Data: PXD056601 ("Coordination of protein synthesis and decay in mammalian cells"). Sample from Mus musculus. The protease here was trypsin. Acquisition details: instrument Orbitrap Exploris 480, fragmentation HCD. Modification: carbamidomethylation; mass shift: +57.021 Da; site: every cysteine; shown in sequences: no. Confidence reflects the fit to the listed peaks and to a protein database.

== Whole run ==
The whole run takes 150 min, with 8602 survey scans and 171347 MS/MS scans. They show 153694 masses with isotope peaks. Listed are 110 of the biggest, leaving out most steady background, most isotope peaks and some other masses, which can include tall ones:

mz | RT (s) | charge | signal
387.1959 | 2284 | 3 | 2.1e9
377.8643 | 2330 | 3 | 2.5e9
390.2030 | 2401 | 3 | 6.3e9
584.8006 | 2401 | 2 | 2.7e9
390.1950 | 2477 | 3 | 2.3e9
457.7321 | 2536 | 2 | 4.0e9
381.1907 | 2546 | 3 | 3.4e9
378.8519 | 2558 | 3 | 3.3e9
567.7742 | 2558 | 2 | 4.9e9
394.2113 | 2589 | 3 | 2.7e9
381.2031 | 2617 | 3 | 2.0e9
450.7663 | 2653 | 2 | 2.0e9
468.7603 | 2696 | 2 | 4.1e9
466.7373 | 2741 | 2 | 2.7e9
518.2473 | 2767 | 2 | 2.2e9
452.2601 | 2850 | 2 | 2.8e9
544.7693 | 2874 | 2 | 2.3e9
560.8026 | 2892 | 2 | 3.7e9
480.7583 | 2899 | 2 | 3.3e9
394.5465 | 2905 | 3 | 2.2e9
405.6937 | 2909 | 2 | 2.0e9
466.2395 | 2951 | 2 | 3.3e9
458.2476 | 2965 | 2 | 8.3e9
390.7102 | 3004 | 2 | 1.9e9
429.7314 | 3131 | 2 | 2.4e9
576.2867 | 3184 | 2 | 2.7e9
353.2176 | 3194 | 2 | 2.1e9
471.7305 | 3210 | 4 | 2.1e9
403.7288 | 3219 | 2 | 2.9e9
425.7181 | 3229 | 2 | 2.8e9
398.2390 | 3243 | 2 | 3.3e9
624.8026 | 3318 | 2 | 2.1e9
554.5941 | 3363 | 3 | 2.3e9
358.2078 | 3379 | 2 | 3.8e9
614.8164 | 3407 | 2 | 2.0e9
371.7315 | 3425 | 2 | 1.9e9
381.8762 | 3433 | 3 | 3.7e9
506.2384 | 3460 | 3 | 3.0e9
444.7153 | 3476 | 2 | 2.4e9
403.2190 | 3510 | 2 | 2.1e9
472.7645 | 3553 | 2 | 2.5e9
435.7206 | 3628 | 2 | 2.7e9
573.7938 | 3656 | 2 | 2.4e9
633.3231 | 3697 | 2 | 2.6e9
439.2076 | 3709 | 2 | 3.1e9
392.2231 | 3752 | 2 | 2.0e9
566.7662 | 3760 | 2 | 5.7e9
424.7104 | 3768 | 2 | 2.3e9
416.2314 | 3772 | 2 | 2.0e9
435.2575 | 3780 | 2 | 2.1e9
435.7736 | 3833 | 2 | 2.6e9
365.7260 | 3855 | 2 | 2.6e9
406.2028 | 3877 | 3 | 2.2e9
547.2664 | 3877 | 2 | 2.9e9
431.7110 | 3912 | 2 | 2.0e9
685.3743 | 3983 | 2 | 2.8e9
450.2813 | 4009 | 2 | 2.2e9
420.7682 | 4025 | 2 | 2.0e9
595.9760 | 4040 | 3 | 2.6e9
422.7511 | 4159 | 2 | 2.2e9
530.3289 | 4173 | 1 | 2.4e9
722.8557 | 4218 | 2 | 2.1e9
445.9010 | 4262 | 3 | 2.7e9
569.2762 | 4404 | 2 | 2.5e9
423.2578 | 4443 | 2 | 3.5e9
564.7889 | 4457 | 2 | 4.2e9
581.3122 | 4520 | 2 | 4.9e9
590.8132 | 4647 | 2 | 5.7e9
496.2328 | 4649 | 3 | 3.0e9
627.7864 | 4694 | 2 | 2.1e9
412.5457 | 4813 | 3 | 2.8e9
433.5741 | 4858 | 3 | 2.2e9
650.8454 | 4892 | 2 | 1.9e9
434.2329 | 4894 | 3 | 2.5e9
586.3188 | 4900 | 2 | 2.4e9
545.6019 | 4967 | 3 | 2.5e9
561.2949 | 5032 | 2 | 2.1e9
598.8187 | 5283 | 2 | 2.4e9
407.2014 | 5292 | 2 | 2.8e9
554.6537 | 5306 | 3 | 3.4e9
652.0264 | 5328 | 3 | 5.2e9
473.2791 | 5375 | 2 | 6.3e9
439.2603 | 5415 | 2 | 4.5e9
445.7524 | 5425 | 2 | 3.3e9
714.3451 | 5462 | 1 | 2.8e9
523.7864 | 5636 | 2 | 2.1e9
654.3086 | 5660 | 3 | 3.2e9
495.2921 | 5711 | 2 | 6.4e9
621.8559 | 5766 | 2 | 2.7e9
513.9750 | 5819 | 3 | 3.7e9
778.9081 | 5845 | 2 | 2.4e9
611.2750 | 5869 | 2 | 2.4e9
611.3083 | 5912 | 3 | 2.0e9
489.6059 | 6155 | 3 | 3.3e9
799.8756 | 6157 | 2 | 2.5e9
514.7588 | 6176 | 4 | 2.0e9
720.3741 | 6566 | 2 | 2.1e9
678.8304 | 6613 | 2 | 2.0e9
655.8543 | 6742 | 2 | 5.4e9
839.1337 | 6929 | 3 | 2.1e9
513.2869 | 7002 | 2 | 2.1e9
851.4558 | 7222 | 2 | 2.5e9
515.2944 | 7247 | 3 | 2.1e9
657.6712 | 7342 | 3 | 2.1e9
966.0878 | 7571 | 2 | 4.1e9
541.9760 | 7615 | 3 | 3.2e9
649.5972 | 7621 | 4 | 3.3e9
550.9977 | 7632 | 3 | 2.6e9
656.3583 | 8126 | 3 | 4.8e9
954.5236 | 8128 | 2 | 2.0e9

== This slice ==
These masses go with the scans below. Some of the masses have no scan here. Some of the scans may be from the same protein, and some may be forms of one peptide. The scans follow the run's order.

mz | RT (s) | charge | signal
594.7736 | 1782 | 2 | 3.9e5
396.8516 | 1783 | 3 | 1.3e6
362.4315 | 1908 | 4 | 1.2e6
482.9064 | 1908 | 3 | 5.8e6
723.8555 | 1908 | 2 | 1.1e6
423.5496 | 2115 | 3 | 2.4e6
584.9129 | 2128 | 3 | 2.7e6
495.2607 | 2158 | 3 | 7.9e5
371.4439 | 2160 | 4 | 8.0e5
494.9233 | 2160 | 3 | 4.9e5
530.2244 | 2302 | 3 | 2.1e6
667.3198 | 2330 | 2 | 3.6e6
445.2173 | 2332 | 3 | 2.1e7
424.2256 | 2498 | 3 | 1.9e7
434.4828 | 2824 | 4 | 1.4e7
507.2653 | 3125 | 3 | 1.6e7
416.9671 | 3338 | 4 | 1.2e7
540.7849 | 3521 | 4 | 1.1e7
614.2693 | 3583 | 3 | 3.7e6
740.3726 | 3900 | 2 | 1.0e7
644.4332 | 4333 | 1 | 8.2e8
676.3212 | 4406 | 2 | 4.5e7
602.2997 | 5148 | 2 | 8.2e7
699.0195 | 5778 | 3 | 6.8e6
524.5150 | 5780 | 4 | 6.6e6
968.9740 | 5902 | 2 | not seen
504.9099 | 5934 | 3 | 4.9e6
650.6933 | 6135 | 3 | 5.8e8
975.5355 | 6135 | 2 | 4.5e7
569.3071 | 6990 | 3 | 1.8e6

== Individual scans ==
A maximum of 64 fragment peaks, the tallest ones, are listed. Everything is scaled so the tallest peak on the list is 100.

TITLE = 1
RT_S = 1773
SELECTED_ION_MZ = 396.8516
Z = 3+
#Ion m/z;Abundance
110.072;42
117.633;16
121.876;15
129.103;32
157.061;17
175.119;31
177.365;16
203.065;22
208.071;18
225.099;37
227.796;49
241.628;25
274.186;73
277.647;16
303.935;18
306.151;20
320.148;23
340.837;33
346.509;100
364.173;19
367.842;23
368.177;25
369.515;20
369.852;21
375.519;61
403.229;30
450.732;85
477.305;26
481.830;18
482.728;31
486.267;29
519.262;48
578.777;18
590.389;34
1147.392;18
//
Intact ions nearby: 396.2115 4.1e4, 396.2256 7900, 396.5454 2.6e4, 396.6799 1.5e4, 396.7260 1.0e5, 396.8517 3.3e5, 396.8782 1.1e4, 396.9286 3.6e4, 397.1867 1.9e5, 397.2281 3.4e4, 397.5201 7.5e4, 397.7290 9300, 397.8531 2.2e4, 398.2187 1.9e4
Peptide candidates:
1) SHREEM[+15.9949]EVR | secure, 99%
Labelled peaks: y1 +R at 175.119 | y2 +V at 274.186 | y3 +E at 403.229 | y7^2+ at 482.728 | y8^3+ +H at 367.842 | b2 +SH at 225.099 | b5^2+ +REE at 320.148 | y4-CH4SO at 486.267 | y7-CH4SO^2+ at 450.732 | b3-NH3 at 364.173 | p-CH4SO^3+ at 375.519 | Imm-H at 110.072 | y8^3+ M+1 at 368.177

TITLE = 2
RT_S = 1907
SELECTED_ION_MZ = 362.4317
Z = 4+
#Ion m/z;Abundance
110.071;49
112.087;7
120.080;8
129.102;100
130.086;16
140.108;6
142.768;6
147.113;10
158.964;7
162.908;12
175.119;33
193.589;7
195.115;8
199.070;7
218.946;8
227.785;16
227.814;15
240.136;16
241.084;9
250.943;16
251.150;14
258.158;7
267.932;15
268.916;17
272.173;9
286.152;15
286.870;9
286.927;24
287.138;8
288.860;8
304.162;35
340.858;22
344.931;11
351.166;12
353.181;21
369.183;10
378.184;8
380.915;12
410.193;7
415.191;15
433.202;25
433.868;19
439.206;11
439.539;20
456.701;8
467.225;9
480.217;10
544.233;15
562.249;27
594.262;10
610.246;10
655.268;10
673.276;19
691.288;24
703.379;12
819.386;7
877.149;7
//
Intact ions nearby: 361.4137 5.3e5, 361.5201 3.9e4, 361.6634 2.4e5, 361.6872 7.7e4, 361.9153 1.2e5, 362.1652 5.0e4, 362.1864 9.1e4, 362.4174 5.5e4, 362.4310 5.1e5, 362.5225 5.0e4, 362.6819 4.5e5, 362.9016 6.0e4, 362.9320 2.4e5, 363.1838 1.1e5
Peptide candidates:
1) LKEEQKEEEER | secure, 99%
Labelled peaks: y1 +R at 175.119 | y2 +E at 304.162 | y3 +E at 433.202 | y4 +E at 562.249 | y5 +E at 691.288 | y6 +K at 819.386 | y6^2+ at 410.193 | y2-H2O at 286.152 | y2-NH3 at 287.138 | y3-H2O at 415.191 | y4-H2O at 544.233 | y5-H2O at 673.276 | y9-H2O^2+ at 594.262 | Imm-R-NH3 at 112.087

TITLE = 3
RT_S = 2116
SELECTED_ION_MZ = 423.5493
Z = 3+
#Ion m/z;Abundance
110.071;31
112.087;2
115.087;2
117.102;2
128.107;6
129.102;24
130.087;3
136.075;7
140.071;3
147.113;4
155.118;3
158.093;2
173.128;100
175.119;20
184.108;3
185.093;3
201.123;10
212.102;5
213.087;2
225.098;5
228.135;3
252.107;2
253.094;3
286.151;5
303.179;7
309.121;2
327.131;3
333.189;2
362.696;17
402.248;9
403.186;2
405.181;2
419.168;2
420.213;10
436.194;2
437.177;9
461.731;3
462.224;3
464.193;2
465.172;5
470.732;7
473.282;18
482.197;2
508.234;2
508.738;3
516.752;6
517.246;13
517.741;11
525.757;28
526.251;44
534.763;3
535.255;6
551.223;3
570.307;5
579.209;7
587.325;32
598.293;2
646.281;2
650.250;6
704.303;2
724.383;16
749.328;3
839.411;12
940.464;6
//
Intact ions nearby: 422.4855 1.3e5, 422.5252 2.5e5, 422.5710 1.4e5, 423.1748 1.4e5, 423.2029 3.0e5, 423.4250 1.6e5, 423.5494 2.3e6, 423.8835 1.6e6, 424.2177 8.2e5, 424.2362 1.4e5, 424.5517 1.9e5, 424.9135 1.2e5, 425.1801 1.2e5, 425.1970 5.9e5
Peptide candidates:
1) TVQTDHNAVQR | secure, 99%
Labelled peaks: y1 +R at 175.119 | y2 +Q at 303.179 | y3 +V at 402.248 | y4 +A at 473.282 | y5 +N at 587.325 | y6 +H at 724.383 | y6^2+ at 362.696 | y7 +D at 839.411 | y7^2+ at 420.213 | y8 +T at 940.464 | y8^2+ at 470.732 | y9^2+ +Q at 534.763 | b2 +TV at 201.123 | y1-NH3 at 158.093 | y2-NH3 at 286.151 | y8-H2O^2+ at 461.731 | y8-NH3^2+ at 462.224 | y9-H2O^2+ at 525.757 | y9-NH3^2+ at 526.251 | a2 at 173.128 | internal DH-CO at 225.098 | internal VQ at 228.135 | internal HN at 252.107 | internal DH at 253.094 | internal QTDH at 482.197 | Imm-H at 110.071 | Imm-R-NH3 at 112.087

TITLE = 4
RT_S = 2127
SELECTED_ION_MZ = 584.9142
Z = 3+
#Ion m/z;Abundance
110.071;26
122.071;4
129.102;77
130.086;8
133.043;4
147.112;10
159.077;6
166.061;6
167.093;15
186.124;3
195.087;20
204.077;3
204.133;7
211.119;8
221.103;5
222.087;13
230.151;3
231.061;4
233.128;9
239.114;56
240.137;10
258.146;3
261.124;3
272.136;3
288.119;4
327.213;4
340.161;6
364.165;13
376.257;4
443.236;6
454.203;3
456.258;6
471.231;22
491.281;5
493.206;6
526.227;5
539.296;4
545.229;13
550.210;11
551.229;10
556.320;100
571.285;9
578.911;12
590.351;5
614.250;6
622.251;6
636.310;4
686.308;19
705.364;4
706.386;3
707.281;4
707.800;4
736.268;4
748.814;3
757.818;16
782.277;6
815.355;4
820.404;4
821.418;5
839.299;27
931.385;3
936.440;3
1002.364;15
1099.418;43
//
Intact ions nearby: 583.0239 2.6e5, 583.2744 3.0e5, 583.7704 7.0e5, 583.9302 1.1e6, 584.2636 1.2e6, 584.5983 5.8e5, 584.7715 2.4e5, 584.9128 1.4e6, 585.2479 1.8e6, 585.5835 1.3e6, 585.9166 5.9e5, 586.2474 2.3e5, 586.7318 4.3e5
Peptide candidates:
1) THTGEKPYGCEECGK | secure, 99%
Labelled peaks: y1 +K at 147.112 | y2 +G at 204.133 | y3 +C at 364.165 | y4 +E at 493.206 | y5 +E at 622.251 | y6 +C at 782.277 | y7 +G at 839.299 | y8 +Y at 1002.364 | y9 +P at 1099.418 | y9^2+ at 550.210 | y12^2+ +GEK at 707.281 | y13^2+ +T at 757.818 | y14^3+ +H at 551.229 | b2 +TH at 239.114 | b3 +T at 340.161 | b5 +GE at 526.227 | y1-H2O at 129.102 | y1-NH3 at 130.086 | y2-H2O at 186.124 | y13-H2O^2+ at 748.814 | b2-H2O at 221.103 | b6-H2O at 636.310 | a2 at 211.119 | p-H2O^3+ at 578.911 | internal TG at 159.077 | internal EK-CO at 230.151 | internal PY-CO at 233.128 | internal EK at 258.146 | internal PY at 261.124 | internal TGE at 288.119 | Imm-H at 110.071 | Imm-C(cam) at 133.043
Likely also present: RVAEDDEDDDVDTKK, charge 3, m/z 583.93; its peaks: b3 at 327.213 | y3 at 376.257 | b4 at 456.258 | y4 at 491.281 | b5 at 571.285 | y5 at 590.351 | b6 at 686.308 | b7 at 815.355 | y7 at 820.404

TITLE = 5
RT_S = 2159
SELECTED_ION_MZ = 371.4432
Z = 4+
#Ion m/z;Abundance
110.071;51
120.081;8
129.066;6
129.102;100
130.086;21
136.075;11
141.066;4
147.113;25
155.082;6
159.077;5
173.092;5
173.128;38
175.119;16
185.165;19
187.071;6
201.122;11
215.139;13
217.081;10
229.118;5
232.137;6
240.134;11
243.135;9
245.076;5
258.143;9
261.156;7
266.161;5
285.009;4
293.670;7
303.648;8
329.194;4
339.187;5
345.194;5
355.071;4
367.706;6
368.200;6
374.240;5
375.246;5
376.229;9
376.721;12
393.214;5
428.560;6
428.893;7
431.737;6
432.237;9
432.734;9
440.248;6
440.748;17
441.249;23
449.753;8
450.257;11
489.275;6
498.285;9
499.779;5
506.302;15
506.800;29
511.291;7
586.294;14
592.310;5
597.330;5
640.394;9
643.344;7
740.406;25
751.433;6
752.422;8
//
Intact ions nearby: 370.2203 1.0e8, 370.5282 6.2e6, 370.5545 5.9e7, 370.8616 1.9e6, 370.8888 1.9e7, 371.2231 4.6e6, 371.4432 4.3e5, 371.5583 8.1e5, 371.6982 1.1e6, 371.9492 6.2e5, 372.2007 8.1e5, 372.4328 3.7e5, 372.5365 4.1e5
Peptide candidates:
1) VEADAEKPGPADRK | probable, 90%
Labelled peaks: y1 +K at 147.113 | y4 +ADR at 489.275 | y5^2+ +P at 293.670 | y6 +G at 643.344 | y7 +P at 740.406 | y11^2+ at 592.310 | b2 +VE at 229.118 | y1-H2O at 129.102 | y1-NH3 at 130.086 | a2 at 201.122

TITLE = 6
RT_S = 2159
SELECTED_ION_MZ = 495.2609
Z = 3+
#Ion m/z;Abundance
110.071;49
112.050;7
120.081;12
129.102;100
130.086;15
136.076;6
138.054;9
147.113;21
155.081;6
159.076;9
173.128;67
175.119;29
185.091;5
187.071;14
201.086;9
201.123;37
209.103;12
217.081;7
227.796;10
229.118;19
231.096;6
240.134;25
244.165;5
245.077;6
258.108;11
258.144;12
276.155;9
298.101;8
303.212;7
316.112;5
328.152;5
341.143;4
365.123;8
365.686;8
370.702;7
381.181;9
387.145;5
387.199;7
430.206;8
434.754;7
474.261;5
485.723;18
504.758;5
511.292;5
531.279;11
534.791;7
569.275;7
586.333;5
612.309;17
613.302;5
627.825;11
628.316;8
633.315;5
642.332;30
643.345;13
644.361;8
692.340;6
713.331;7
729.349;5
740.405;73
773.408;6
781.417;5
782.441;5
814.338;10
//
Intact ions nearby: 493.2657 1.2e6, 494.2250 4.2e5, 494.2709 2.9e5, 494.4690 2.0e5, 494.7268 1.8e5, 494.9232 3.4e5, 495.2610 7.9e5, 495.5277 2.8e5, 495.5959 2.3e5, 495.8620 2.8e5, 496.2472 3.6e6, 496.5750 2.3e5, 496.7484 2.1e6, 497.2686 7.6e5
Peptide candidates:
1) VEADAEKPGPADRK isolated at M+1 | probable, 90%
Labelled peaks: y1 +K at 147.113 | y2 +R at 303.212 | y5 +PAD at 586.333 | y6 +G at 643.345 | y7 +P at 740.405 | y7^2+ at 370.702 | y8^2+ +K at 434.754 | y10^2+ +AE at 534.791 | y12^2+ +AD at 627.825 | y13^2+ +E at 692.340 | b2 +VE at 229.118 | y1-H2O at 129.102 | y1-NH3 at 130.086 | a2 at 201.123 | internal ADA at 258.108 | internal EAD-H2O at 298.101 | internal EAD at 316.112 | internal GPAD at 341.143

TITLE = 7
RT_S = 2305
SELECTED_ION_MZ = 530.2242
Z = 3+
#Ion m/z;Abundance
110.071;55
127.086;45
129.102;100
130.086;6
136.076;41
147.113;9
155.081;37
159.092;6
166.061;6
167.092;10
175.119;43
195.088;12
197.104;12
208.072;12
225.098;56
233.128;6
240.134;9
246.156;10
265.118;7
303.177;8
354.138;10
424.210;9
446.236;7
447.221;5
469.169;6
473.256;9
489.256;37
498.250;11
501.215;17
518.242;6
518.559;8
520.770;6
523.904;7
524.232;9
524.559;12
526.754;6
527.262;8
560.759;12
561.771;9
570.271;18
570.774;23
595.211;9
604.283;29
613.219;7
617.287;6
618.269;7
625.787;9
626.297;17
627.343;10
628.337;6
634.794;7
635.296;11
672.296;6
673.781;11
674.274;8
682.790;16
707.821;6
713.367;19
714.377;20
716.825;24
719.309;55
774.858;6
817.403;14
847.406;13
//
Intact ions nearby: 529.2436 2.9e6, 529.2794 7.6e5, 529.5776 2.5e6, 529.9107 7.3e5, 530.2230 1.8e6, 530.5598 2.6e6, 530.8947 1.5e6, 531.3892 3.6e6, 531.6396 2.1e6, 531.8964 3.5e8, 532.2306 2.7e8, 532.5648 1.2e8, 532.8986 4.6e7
Peptide candidates:
1) SHEDGSEKDDWQR | secure, 99%
Labelled peaks: y1 +R at 175.119 | y2 +Q at 303.177 | y3 +W at 489.256 | y4 +D at 604.283 | y5 +D at 719.309 | y6 +K at 847.406 | y6^2+ at 424.210 | y9^2+ +GSE at 560.759 | y10^2+ +D at 618.269 | y11^2+ +E at 682.790 | y12^3+ +H at 501.215 | b2 +SH at 225.098 | b3 +E at 354.138 | b4 +D at 469.169 | b6 +GS at 613.219 | y11-H2O^2+ at 673.781 | y11-NH3^2+ at 674.274 | b6-H2O at 595.211 | a2 at 197.104 | Imm-H at 110.071 | Imm-W at 159.092

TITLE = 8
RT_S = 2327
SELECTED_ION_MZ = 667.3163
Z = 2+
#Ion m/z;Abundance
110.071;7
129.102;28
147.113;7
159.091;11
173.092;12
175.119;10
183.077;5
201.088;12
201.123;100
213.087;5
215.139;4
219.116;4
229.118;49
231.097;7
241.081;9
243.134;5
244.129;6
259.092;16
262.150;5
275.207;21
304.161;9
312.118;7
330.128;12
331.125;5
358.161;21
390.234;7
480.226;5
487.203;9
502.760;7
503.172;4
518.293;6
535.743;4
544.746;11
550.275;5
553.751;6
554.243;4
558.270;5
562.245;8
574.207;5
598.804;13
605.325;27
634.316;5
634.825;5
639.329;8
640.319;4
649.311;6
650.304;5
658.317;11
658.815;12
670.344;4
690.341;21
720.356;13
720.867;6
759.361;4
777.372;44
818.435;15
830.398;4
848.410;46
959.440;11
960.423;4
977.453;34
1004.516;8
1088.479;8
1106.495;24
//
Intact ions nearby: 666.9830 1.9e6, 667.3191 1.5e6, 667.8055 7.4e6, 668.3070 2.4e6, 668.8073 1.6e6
Peptide candidates:
1) EAEWKKEEER | probable, 90%
Labelled peaks: y1 +R at 175.119 | y2 +E at 304.161 | y4 +EE at 562.245 | y5 +K at 690.341 | y6 +K at 818.435 | y7 +W at 1004.516 | y7^2+ at 502.760 | b2 +EA at 201.088 | b3 +E at 330.128 | b2-H2O at 183.077 | b3-H2O at 312.118 | a2 at 173.092 | p-H2O^2+ at 658.317 | p-NH3^2+ at 658.815 | Imm-W at 159.091

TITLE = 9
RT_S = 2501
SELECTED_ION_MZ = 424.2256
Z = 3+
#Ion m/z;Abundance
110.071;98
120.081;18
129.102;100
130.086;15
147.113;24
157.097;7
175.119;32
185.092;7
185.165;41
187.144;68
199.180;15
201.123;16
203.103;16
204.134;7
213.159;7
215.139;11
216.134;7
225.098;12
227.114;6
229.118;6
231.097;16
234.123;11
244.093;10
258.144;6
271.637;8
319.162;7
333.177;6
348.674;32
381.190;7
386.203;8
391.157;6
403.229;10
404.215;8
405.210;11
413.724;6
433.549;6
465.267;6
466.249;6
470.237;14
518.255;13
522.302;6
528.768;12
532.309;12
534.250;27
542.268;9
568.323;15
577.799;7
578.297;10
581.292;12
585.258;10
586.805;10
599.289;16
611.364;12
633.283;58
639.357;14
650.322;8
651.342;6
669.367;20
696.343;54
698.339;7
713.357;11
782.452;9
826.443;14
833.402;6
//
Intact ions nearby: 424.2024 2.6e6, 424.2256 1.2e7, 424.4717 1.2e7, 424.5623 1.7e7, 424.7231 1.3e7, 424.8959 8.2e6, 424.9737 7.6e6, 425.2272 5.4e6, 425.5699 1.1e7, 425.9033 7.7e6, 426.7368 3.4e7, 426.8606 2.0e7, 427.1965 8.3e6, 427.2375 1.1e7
Peptide candidates:
1) TLTELKDHGEK | secure, 99%
Labelled peaks: y1 +K at 147.113 | y3 +GE at 333.177 | y4 +H at 470.237 | y5 +D at 585.258 | y6 +K at 713.357 | y7 +L at 826.443 | y7^2+ at 413.724 | y9^2+ +TE at 528.768 | b2 +TL at 215.139 | y1-H2O at 129.102 | y1-NH3 at 130.086 | y2-H2O at 258.144 | y7-NH3^2+ at 405.210 | a2 at 187.144 | internal KDH at 381.190 | Imm-H at 110.071
Likely also present: VLPSHSGIAHPGHTER, charge 4, m/z 424.47; its peaks: y1 at 175.119 | b2 at 213.159 | y4 at 542.268 | y5 at 599.289 | y6 at 696.343 | y7 at 833.402

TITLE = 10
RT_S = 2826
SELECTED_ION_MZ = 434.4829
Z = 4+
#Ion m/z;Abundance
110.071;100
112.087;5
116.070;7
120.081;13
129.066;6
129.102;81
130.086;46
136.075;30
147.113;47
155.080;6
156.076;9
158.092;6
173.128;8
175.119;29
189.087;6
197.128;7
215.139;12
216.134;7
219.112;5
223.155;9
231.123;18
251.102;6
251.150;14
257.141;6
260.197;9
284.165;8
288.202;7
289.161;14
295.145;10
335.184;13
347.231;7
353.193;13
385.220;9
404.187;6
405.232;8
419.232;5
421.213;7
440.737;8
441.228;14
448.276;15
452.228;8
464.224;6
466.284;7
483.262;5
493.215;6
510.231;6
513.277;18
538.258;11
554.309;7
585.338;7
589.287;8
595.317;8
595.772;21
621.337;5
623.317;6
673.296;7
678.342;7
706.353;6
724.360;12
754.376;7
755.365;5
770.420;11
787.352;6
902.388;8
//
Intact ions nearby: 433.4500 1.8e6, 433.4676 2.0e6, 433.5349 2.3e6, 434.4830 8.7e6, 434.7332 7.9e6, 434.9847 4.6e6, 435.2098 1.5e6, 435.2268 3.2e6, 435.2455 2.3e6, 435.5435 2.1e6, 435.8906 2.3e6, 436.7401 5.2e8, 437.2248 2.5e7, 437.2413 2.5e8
Peptide candidates:
1) SKHLEELQANHTSLK | secure, 99%
Labelled peaks: y1 +K at 147.113 | y2 +L at 260.197 | y3 +S at 347.231 | y4 +T at 448.276 | y5 +H at 585.338 | y7 +AN at 770.420 | b2 +SK at 216.134 | b3 +H at 353.193 | b4 +L at 466.284 | b5 +E at 595.317 | b6 +E at 724.360 | b7^2+ +L at 419.232 | b8^2+ +Q at 483.262 | y1-H2O at 129.102 | y1-NH3 at 130.086 | y5-H2O^2+ at 284.165 | y8-H2O^2+ at 440.737 | y8-NH3^2+ at 441.228 | b3-H2O at 335.184 | b5-H2O^2+ at 289.161 | b6-H2O at 706.353 | internal TS at 189.087 | internal HL-CO at 223.155 | internal HL at 251.150 | Imm-H at 110.071

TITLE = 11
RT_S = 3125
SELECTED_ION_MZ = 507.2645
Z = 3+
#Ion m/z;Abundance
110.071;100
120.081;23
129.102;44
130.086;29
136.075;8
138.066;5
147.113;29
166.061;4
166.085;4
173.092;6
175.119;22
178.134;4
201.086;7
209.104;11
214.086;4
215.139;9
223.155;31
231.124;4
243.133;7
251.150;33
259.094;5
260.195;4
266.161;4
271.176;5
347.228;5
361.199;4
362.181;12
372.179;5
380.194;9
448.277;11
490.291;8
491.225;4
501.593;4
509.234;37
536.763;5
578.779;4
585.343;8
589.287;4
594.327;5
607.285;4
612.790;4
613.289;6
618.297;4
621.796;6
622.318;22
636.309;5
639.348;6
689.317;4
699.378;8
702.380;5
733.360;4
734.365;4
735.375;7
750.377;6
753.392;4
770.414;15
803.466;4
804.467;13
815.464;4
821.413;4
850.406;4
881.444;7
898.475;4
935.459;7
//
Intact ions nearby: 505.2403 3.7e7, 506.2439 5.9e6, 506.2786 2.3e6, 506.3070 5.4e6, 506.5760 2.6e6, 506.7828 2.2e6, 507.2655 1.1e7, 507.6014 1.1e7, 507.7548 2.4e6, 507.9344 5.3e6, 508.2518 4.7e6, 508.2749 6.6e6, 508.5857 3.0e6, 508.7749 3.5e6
Compared with scan 10, this peptide measures about 215.13 Da lighter. Recurring here: scan 10's y1, y2, y3, y4 and y7. Moved by the same mass: scan 10's b4 to 251.150 (b2 here), b5 to 380.194 (b3 here), b6 to 509.234 (b4 here).
Peptide candidates:
1) HLEELQANHTSLK | secure, 99%
Labelled peaks: y1 +K at 147.113 | y2 +L at 260.195 | y3 +S at 347.228 | y4 +T at 448.277 | y6 +NH at 699.378 | y7 +A at 770.414 | y8 +Q at 898.475 | b2 +HL at 251.150 | b3 +E at 380.194 | b4 +E at 509.234 | b5 +L at 622.318 | b6 +Q at 750.377 | b7 +A at 821.413 | b8 +N at 935.459 | b9^2+ +H at 536.763 | y1-H2O at 129.102 | y1-NH3 at 130.086 | y7-NH3 at 753.392 | y8-NH3 at 881.444 | b3-H2O at 362.181 | b4-H2O at 491.225 | b11-H2O^2+ at 621.796 | a2 at 223.155 | a5 at 594.327 | p-NH3^3+ at 501.593 | internal LE-CO at 215.139 | internal LE at 243.133 | internal EE at 259.094 | internal LEE at 372.179 | Imm-H at 110.071

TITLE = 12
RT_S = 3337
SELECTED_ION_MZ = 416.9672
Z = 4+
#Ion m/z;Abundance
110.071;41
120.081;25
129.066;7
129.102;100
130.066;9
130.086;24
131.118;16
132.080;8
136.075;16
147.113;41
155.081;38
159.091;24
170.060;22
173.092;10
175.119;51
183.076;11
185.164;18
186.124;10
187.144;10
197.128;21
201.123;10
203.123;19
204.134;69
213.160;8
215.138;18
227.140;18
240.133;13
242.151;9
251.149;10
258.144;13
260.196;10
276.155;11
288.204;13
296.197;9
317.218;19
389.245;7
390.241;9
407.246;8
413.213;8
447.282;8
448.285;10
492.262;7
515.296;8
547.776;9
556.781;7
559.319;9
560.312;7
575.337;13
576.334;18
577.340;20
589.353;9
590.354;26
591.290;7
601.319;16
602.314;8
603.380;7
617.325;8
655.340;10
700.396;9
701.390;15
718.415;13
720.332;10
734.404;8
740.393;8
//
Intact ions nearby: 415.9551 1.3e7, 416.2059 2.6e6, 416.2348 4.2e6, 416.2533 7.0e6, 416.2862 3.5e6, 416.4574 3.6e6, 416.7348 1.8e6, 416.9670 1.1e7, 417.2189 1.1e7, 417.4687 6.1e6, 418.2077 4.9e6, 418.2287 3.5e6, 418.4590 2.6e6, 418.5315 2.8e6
Peptide candidates:
1) EAE[-18.0106]LKEAEKELHEK | outside chance, 15%
2) EAELKE[-18.0106]AEKELHEK | outside chance, 10%
3) E[-18.0106]AELKEAEKELHEK | outside chance, 10%
Labelled peaks, assuming the first: y1 +K at 147.113 | y2 +E at 276.155 | y3 +H at 413.213 | y5 +EL at 655.340 | y8^2+ +AEK at 492.262 | y9^2+ +E at 556.781 | y1-H2O at 129.102 | y1-NH3 at 130.086 | y2-H2O at 258.144 | y2-NH3^2+ at 130.066 | y9-H2O^2+ at 547.776 | b2-H2O at 183.076 | a2 at 173.092 | Imm-H at 110.071

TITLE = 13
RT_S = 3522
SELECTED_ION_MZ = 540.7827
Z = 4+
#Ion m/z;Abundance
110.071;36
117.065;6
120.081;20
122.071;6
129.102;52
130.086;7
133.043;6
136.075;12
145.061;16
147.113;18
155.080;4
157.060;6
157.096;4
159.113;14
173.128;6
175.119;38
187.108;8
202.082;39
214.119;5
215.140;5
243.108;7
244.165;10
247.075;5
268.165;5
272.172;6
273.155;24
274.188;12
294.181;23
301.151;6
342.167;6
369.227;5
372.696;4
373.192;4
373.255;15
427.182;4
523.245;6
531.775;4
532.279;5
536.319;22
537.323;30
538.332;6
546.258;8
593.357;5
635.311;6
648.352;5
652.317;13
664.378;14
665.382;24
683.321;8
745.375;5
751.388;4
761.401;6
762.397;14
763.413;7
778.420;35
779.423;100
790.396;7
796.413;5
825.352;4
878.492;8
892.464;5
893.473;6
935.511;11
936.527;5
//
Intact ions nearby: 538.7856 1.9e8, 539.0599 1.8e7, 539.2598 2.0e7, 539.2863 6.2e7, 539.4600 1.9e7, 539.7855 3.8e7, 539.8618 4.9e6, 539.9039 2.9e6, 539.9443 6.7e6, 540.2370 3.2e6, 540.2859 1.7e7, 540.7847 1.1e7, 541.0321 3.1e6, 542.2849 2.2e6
Peptide candidates: unassigned

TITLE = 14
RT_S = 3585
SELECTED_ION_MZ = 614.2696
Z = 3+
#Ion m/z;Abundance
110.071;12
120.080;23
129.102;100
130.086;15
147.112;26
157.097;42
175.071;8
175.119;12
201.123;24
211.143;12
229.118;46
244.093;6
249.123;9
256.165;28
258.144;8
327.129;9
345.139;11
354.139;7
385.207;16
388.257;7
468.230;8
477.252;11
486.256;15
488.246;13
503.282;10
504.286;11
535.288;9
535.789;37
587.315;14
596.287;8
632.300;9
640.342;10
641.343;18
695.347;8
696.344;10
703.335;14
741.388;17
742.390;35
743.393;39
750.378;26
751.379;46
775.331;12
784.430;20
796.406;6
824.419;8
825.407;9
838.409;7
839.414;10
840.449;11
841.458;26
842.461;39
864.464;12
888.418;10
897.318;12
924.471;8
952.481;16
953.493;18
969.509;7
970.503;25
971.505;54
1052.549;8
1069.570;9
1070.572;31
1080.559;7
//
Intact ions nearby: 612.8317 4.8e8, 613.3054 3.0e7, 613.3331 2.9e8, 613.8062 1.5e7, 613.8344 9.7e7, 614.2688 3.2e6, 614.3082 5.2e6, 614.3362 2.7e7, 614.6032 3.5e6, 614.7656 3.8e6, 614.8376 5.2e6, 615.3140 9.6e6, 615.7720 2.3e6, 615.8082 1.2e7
Peptide candidates:
1) ADAHEEDELQAAEEQR | probable, 90%
Labelled peaks: y1 +R at 175.119 | y5 at 632.300 | y6 +A at 703.335 | b6^2+ at 327.129 | b8 +DE at 897.318 | Imm-H at 110.071
Likely also present: GVVEVTHDLQK, charge 2, m/z 612.83; its peaks: y1 at 147.112 | b2 at 157.097 | b3 at 256.165 | b4 at 385.207 | y3 at 388.257 | y4 at 503.282 | y5 at 640.342 | y6 at 741.388

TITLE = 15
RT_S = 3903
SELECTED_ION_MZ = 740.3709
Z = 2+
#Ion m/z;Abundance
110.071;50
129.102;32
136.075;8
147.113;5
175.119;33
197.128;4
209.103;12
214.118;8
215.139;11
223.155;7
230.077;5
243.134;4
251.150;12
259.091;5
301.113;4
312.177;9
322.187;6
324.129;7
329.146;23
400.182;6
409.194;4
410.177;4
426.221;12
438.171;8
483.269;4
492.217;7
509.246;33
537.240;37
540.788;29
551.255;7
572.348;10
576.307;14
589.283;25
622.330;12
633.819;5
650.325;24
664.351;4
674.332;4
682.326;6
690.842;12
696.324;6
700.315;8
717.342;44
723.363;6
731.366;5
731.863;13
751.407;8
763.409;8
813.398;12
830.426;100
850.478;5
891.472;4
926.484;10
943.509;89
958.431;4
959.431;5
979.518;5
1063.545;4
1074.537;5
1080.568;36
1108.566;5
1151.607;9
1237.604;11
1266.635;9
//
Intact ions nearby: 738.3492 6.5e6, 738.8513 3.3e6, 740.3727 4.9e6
Peptide candidates:
1) ELEEEVSNFQKK | probable, 90%
Labelled peaks: y1 +K at 147.113 | y6 at 751.407 | y7 +V at 850.478 | y8 +E at 979.518 | y9 +E at 1108.566 | y10 +E at 1237.604 | b2 +EL at 243.134 | y1-H2O at 129.102 | a2 at 215.139 | p-H2O^2+ at 731.366

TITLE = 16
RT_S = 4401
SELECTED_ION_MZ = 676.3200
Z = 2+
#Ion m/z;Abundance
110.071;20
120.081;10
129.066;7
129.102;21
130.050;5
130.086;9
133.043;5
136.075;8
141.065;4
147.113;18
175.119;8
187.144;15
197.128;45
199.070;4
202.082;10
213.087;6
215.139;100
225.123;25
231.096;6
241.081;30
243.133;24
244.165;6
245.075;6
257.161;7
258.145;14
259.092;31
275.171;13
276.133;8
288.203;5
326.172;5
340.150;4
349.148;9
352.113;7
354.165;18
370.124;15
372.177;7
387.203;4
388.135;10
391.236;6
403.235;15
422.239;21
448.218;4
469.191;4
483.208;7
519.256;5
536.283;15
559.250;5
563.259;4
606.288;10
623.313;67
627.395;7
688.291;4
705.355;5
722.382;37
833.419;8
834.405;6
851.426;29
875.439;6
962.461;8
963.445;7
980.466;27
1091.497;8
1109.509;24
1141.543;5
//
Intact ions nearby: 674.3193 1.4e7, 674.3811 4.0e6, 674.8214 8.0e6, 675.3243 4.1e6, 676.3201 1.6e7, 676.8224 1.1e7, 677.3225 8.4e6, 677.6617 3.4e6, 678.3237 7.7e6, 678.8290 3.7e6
Relative to scan 15, the neutral mass is about 128.10 Da lighter. The peaks in common include that scan's b2 and y1. Shifted by that mass: scan 15's y6 to 623.313 (y5 here), y7 to 722.382 (y6 here), y8 to 851.426 (y7 here), y9 to 980.466 (y8 here), y10 to 1109.509 (y9 here).
Peptide candidates:
1) ELEEEVSNFQK | secure, 99%
Labelled peaks: y1 +K at 147.113 | y2 +Q at 275.171 | y3 +F at 422.239 | y4 +N at 536.283 | y5 +S at 623.313 | y6 +V at 722.382 | y7 +E at 851.426 | y8 +E at 980.466 | y9 +E at 1109.509 | b2 +EL at 243.133 | b3 +E at 372.177 | y1-H2O at 129.102 | y1-NH3 at 130.086 | y2-H2O at 257.161 | y2-NH3 at 258.145 | y4-NH3 at 519.256 | y5-NH3 at 606.288 | y6-NH3 at 705.355 | y7-H2O at 833.419 | y7-NH3 at 834.405 | y8-H2O at 962.461 | y8-NH3 at 963.445 | y9-H2O at 1091.497 | b2-H2O at 225.123 | b3-H2O at 354.165 | b4-H2O at 483.208 | a2 at 215.139 | internal SN at 202.082 | internal EE-CO at 231.096 | internal EE-H2O at 241.081 | internal EE at 259.092 | internal FQ at 276.133 | internal SNF at 349.148 | internal EEE-H2O at 370.124 | internal EEE at 388.135 | internal VSNF at 448.218 | Imm-F at 120.081

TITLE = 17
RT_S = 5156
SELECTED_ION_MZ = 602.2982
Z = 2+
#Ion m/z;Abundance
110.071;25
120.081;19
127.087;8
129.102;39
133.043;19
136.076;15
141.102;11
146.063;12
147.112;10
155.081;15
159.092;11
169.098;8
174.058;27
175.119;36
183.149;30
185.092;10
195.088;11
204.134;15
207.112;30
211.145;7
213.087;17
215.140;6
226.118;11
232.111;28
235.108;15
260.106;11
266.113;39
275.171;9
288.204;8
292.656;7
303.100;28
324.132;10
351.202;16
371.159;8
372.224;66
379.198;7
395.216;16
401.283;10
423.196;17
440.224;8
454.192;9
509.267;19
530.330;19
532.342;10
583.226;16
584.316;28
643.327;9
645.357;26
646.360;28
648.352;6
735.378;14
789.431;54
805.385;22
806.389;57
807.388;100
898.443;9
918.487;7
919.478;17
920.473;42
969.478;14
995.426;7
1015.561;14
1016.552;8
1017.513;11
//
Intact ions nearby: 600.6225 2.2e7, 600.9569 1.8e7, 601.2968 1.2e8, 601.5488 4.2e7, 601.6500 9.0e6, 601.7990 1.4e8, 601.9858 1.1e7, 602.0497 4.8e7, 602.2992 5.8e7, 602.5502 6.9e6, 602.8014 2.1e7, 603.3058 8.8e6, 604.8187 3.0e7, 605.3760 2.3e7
Peptide candidates:
1) SFAYSSCLIR | probable, 90%
Labelled peaks: y1 +R at 175.119 | y2 +I at 288.204 | y3 +L at 401.283 | y5 +SC at 648.352 | y6 +S at 735.378 | y7 +Y at 898.443 | y8 +A at 969.478 | b2 +SF at 235.108 | a2 at 207.112 | Imm-F at 120.081 | Imm-C(cam) at 133.043 | Imm-Y at 136.076

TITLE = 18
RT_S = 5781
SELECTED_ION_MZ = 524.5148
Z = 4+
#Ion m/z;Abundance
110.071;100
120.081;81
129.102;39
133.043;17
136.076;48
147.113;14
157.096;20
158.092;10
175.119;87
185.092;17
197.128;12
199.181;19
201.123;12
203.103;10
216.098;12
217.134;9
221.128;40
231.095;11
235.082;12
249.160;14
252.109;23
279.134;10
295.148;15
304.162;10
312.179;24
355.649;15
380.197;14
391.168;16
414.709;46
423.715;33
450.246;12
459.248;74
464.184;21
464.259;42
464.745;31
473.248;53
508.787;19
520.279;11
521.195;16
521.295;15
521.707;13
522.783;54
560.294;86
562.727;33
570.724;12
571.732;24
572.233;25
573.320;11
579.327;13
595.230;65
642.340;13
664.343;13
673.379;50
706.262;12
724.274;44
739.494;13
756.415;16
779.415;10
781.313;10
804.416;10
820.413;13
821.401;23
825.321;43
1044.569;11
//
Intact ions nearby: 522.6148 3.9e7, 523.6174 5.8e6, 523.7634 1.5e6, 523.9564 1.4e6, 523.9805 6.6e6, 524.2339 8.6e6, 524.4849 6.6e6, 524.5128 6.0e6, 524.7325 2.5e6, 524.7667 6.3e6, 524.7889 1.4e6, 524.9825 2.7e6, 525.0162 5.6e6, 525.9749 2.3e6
Peptide candidates:
1) NHGVLHTSVVLLTEMCER | secure, 99%
Labelled peaks: y1 +R at 175.119 | y2 +E at 304.162 | y4 +MC at 595.230 | y5 +E at 724.274 | y6 +T at 825.321 | b2 +NH at 252.109 | b7^2+ at 380.197 | b8^2+ +S at 423.715 | b9^2+ +V at 473.248 | b10 +V at 1044.569 | b10^2+ at 522.783 | b11^2+ +L at 579.327 | y1-NH3 at 158.092 | y5-H2O at 706.262 | b2-NH3 at 235.082 | b4-NH3 at 391.168 | b8-H2O^2+ at 414.709 | Imm-H at 110.071 | Imm-C(cam) at 133.043
Likely also present: PSQMEHAMETMM[+15.9949]LTFHR, charge 4, m/z 523.98; its peaks: b2 at 185.092 | y2 at 312.179 | y3 at 459.248 | y4 at 560.294 | y5 at 673.379 | y6 at 820.413

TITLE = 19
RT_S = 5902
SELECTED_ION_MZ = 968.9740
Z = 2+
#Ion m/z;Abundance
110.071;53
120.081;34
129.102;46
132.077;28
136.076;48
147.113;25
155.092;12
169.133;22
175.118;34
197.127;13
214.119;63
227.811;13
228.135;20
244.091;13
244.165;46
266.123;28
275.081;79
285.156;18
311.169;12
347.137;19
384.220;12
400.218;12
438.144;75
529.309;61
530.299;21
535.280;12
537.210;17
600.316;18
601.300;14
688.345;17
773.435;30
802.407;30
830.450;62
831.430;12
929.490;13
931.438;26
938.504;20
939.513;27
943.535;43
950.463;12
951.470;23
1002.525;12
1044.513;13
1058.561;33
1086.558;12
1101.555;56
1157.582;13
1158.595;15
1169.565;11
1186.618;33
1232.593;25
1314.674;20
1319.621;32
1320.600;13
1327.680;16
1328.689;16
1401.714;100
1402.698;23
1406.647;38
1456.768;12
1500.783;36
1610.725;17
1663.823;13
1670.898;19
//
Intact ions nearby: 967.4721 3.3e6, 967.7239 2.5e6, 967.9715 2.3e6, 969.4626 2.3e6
Peptide candidates:
1) VNLGFSSMGLENGTSAQPK | secure, 99%
Labelled peaks: y1 +K at 147.113 | y2 +P at 244.165 | y5 +SAQ at 530.299 | y8 +NGT at 802.407 | y9 +E at 931.438 | y10 +L at 1044.513 | y11 +G at 1101.555 | y12 +M at 1232.593 | y13 +S at 1319.621 | y14 +S at 1406.647 | y16 +GF at 1610.725 | b2 +VN at 214.119 | b4 +LG at 384.220 | y1-H2O at 129.102 | b6-H2O at 600.316 | b6-NH3 at 601.300 | internal NLG at 285.156 | Imm-F at 120.081

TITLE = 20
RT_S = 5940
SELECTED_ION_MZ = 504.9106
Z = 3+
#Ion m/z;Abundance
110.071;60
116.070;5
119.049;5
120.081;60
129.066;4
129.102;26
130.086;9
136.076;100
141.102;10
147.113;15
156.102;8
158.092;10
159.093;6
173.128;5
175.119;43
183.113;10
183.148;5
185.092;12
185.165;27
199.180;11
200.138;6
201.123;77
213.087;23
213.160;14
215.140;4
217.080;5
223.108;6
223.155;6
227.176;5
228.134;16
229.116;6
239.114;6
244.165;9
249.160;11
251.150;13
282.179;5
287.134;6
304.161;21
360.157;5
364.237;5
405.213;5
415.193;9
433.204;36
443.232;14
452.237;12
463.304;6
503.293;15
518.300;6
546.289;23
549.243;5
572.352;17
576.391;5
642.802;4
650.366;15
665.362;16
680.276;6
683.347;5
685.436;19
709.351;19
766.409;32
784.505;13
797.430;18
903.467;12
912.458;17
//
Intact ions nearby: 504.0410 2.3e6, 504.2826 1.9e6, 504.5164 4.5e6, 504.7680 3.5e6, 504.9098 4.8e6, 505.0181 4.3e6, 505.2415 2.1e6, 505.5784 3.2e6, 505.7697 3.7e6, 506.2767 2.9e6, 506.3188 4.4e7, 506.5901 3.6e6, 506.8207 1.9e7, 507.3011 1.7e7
Peptide candidates:
1) DIYSMHTFLTER | secure, 99%
Labelled peaks: y1 +R at 175.119 | y2 +E at 304.161 | y3 +T at 405.213 | y5 +FL at 665.362 | y6 +T at 766.409 | y7 +H at 903.467 | y7^2+ at 452.237 | y10^2+ +YSM at 642.802 | b2 +DI at 229.116 | y1-NH3 at 158.092 | y2-NH3 at 287.134 | y7-H2O^2+ at 443.232 | a2 at 201.123 | internal LT at 215.140 | internal HT at 239.114 | Imm-H at 110.071 | Imm-F at 120.081 | Imm-Y at 136.076

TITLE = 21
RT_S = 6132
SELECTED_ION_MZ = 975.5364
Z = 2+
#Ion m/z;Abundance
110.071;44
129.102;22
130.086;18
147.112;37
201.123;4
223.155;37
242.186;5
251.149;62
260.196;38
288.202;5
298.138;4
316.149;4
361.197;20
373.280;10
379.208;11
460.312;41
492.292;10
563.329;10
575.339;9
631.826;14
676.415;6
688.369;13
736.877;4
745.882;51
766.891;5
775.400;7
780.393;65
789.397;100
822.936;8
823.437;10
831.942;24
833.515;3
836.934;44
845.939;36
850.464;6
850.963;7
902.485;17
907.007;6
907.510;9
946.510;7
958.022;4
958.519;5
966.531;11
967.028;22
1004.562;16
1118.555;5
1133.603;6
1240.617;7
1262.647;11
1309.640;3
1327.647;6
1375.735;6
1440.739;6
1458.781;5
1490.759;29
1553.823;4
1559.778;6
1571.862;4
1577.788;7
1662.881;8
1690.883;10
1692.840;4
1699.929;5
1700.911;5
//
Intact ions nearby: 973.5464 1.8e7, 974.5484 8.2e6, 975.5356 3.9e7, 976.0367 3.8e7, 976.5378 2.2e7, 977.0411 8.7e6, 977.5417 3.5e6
Peptide candidates:
1) HLQLAIRGDEELDSLIK | secure, 99%
Labelled peaks: y1 +K at 147.112 | y2 +I at 260.196 | y3 +L at 373.280 | y4 +S at 460.312 | y5 +D at 575.339 | y8 +EEL at 946.510 | y10 +GD at 1118.555 | y13 +AIR at 1458.781 | y14 +L at 1571.862 | y15 +Q at 1699.929 | y15^2+ at 850.464 | y16^2+ +L at 907.007 | b2 +HL at 251.149 | b3 +Q at 379.208 | b4 +L at 492.292 | b5 +A at 563.329 | b6 +I at 676.415 | b9 +RGD at 1004.562 | b10 +E at 1133.603 | b11 +E at 1262.647 | b11^2+ at 631.826 | b12 +L at 1375.735 | b12^2+ at 688.369 | b13 +D at 1490.759 | b13^2+ at 745.882 | b14 +S at 1577.788 | b14^2+ at 789.397 | b15 +L at 1690.883 | b15^2+ at 845.939 | b16^2+ +I at 902.485 | y1-H2O at 129.102 | y1-NH3 at 130.086 | y2-H2O at 242.186 | b3-H2O at 361.197 | b13-H2O^2+ at 736.877 | b14-H2O at 1559.778 | b14-H2O^2+ at 780.393 | b15-H2O^2+ at 836.934 | a2 at 223.155 | a15 at 1662.881 | p-H2O^2+ at 966.531 | p-NH3^2+ at 967.028 | internal SL at 201.123 | internal LDS-H2O at 298.138 | internal LDS at 316.149 | Imm-H at 110.071 | y15^2+ M+1 at 850.963 | y16^2+ M+1 at 907.510

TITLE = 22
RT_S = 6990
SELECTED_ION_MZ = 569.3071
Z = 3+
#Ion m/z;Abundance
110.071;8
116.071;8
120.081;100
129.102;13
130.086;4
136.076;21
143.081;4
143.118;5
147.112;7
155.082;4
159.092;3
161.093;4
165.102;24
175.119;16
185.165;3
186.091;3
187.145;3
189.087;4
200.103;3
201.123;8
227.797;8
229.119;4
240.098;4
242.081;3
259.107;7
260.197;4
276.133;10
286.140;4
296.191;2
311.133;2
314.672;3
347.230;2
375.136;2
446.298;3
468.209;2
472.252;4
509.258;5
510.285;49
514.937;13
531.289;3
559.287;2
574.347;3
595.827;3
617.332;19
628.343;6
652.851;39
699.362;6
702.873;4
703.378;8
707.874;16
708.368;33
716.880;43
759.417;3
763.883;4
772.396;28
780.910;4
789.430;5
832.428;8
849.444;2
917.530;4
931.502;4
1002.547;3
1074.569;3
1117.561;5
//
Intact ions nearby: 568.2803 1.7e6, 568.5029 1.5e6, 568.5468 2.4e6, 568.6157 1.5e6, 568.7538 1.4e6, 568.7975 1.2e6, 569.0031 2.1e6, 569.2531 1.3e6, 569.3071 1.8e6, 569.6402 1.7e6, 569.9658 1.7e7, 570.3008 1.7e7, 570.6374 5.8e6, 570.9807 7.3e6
Peptide candidates:
1) STIVDCLKDLDVSIK | probable, 90%
Labelled peaks: y1 +K at 147.112 | y2 +I at 260.197 | y3 +S at 347.230 | y4 +V at 446.298 | y7 +DLD at 789.430 | y8 +K at 917.530 | y10^2+ +CL at 595.827 | y12^2+ +VD at 702.873 | y13^2+ +I at 759.417 | b2 +ST at 189.087 | y1-H2O at 129.102 | y1-NH3 at 130.086 | a2 at 161.093

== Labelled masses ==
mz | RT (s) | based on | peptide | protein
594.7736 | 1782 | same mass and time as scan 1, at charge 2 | SHREEM[+15.9949]EVR | Cbfb
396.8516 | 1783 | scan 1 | SHREEM[+15.9949]EVR | Cbfb
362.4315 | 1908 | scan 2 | LKEEQKEEEER | Ddrgk1
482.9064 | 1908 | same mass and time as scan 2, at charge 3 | LKEEQKEEEER | Ddrgk1
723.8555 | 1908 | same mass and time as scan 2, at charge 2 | LKEEQKEEEER | Ddrgk1
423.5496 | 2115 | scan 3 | TVQTDHNAVQR | Ap1g1
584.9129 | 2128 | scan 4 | THTGEKPYGCEECGK | Zfp41
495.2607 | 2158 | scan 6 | VEADAEKPGPADRK isolated at M+1 | Arhgef1
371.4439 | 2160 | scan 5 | VEADAEKPGPADRK | Arhgef1
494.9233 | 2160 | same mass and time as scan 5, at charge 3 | VEADAEKPGPADRK | Arhgef1
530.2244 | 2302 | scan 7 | SHEDGSEKDDWQR | Parg
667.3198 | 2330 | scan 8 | EAEWKKEEER | Ddrgk1
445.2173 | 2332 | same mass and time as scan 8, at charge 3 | EAEWKKEEER | Ddrgk1
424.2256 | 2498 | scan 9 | TLTELKDHGEK | Ccdc93
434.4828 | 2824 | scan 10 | SKHLEELQANHTSLK | Ccdc93
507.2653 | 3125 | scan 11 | HLEELQANHTSLK | Ccdc93
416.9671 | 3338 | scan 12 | EAE[-18.0106]LKEAEKELHEK (only a guess) | Septin11 (or a close relative), if the peptide is right
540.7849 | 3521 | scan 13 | not assigned | -
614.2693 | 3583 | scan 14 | ADAHEEDELQAAEEQR | a variant or close relative of Ccdc93
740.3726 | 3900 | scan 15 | ELEEEVSNFQKK | Septin11
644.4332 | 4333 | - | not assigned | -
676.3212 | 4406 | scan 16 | ELEEEVSNFQK | Septin11
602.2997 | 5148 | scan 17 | SFAYSSCLIR | Zfp41
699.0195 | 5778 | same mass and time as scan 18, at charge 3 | NHGVLHTSVVLLTEMCER | Ap1g1
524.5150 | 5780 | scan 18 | NHGVLHTSVVLLTEMCER | Ap1g1
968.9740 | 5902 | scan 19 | VNLGFSSMGLENGTSAQPK | Limd1
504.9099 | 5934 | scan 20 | DIYSMHTFLTER | Parg
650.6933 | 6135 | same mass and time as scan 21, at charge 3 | HLQLAIRGDEELDSLIK | H2az1 (or a close relative)
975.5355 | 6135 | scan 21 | HLQLAIRGDEELDSLIK | H2az1 (or a close relative)
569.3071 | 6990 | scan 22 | STIVDCLKDLDVSIK | Ap1g1

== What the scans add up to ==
- Scans 2 and 8: 2 peptides of DDRGK domain-containing protein 1 (Ddrgk1, Q80WW9). These scans cover residues 154-163 and 166-176 of its 315 residues.
- Scans 3, 18 and 22: 3 peptides of AP-1 complex subunit gamma-1 (Ap1g1, P22892). These scans cover residues 187-204, 335-345 and 348-362 of its 822 residues.
- Scans 4 and 17: 2 peptides of Zinc finger protein 41 (Zfp41, Q02526). These scans cover residues 164-188 of its 198 residues.
- Scans 7 and 20: 2 peptides of Poly(ADP-ribose) glycohydrolase (Parg, O88622). These scans cover residues 797-809 and 903-914 of its 969 residues.
- Scans 9, 10, 11 and 14: 4 peptides of Coiled-coil domain-containing protein 93 (Ccdc93, Q7TQK5) or of its close relatives.
- Scans 15 and 16: 2 peptides of Septin-11 (Septin11, Q8C1B7). These scans cover residues 387-398 of its 431 residues. Scan 12 may belong here too.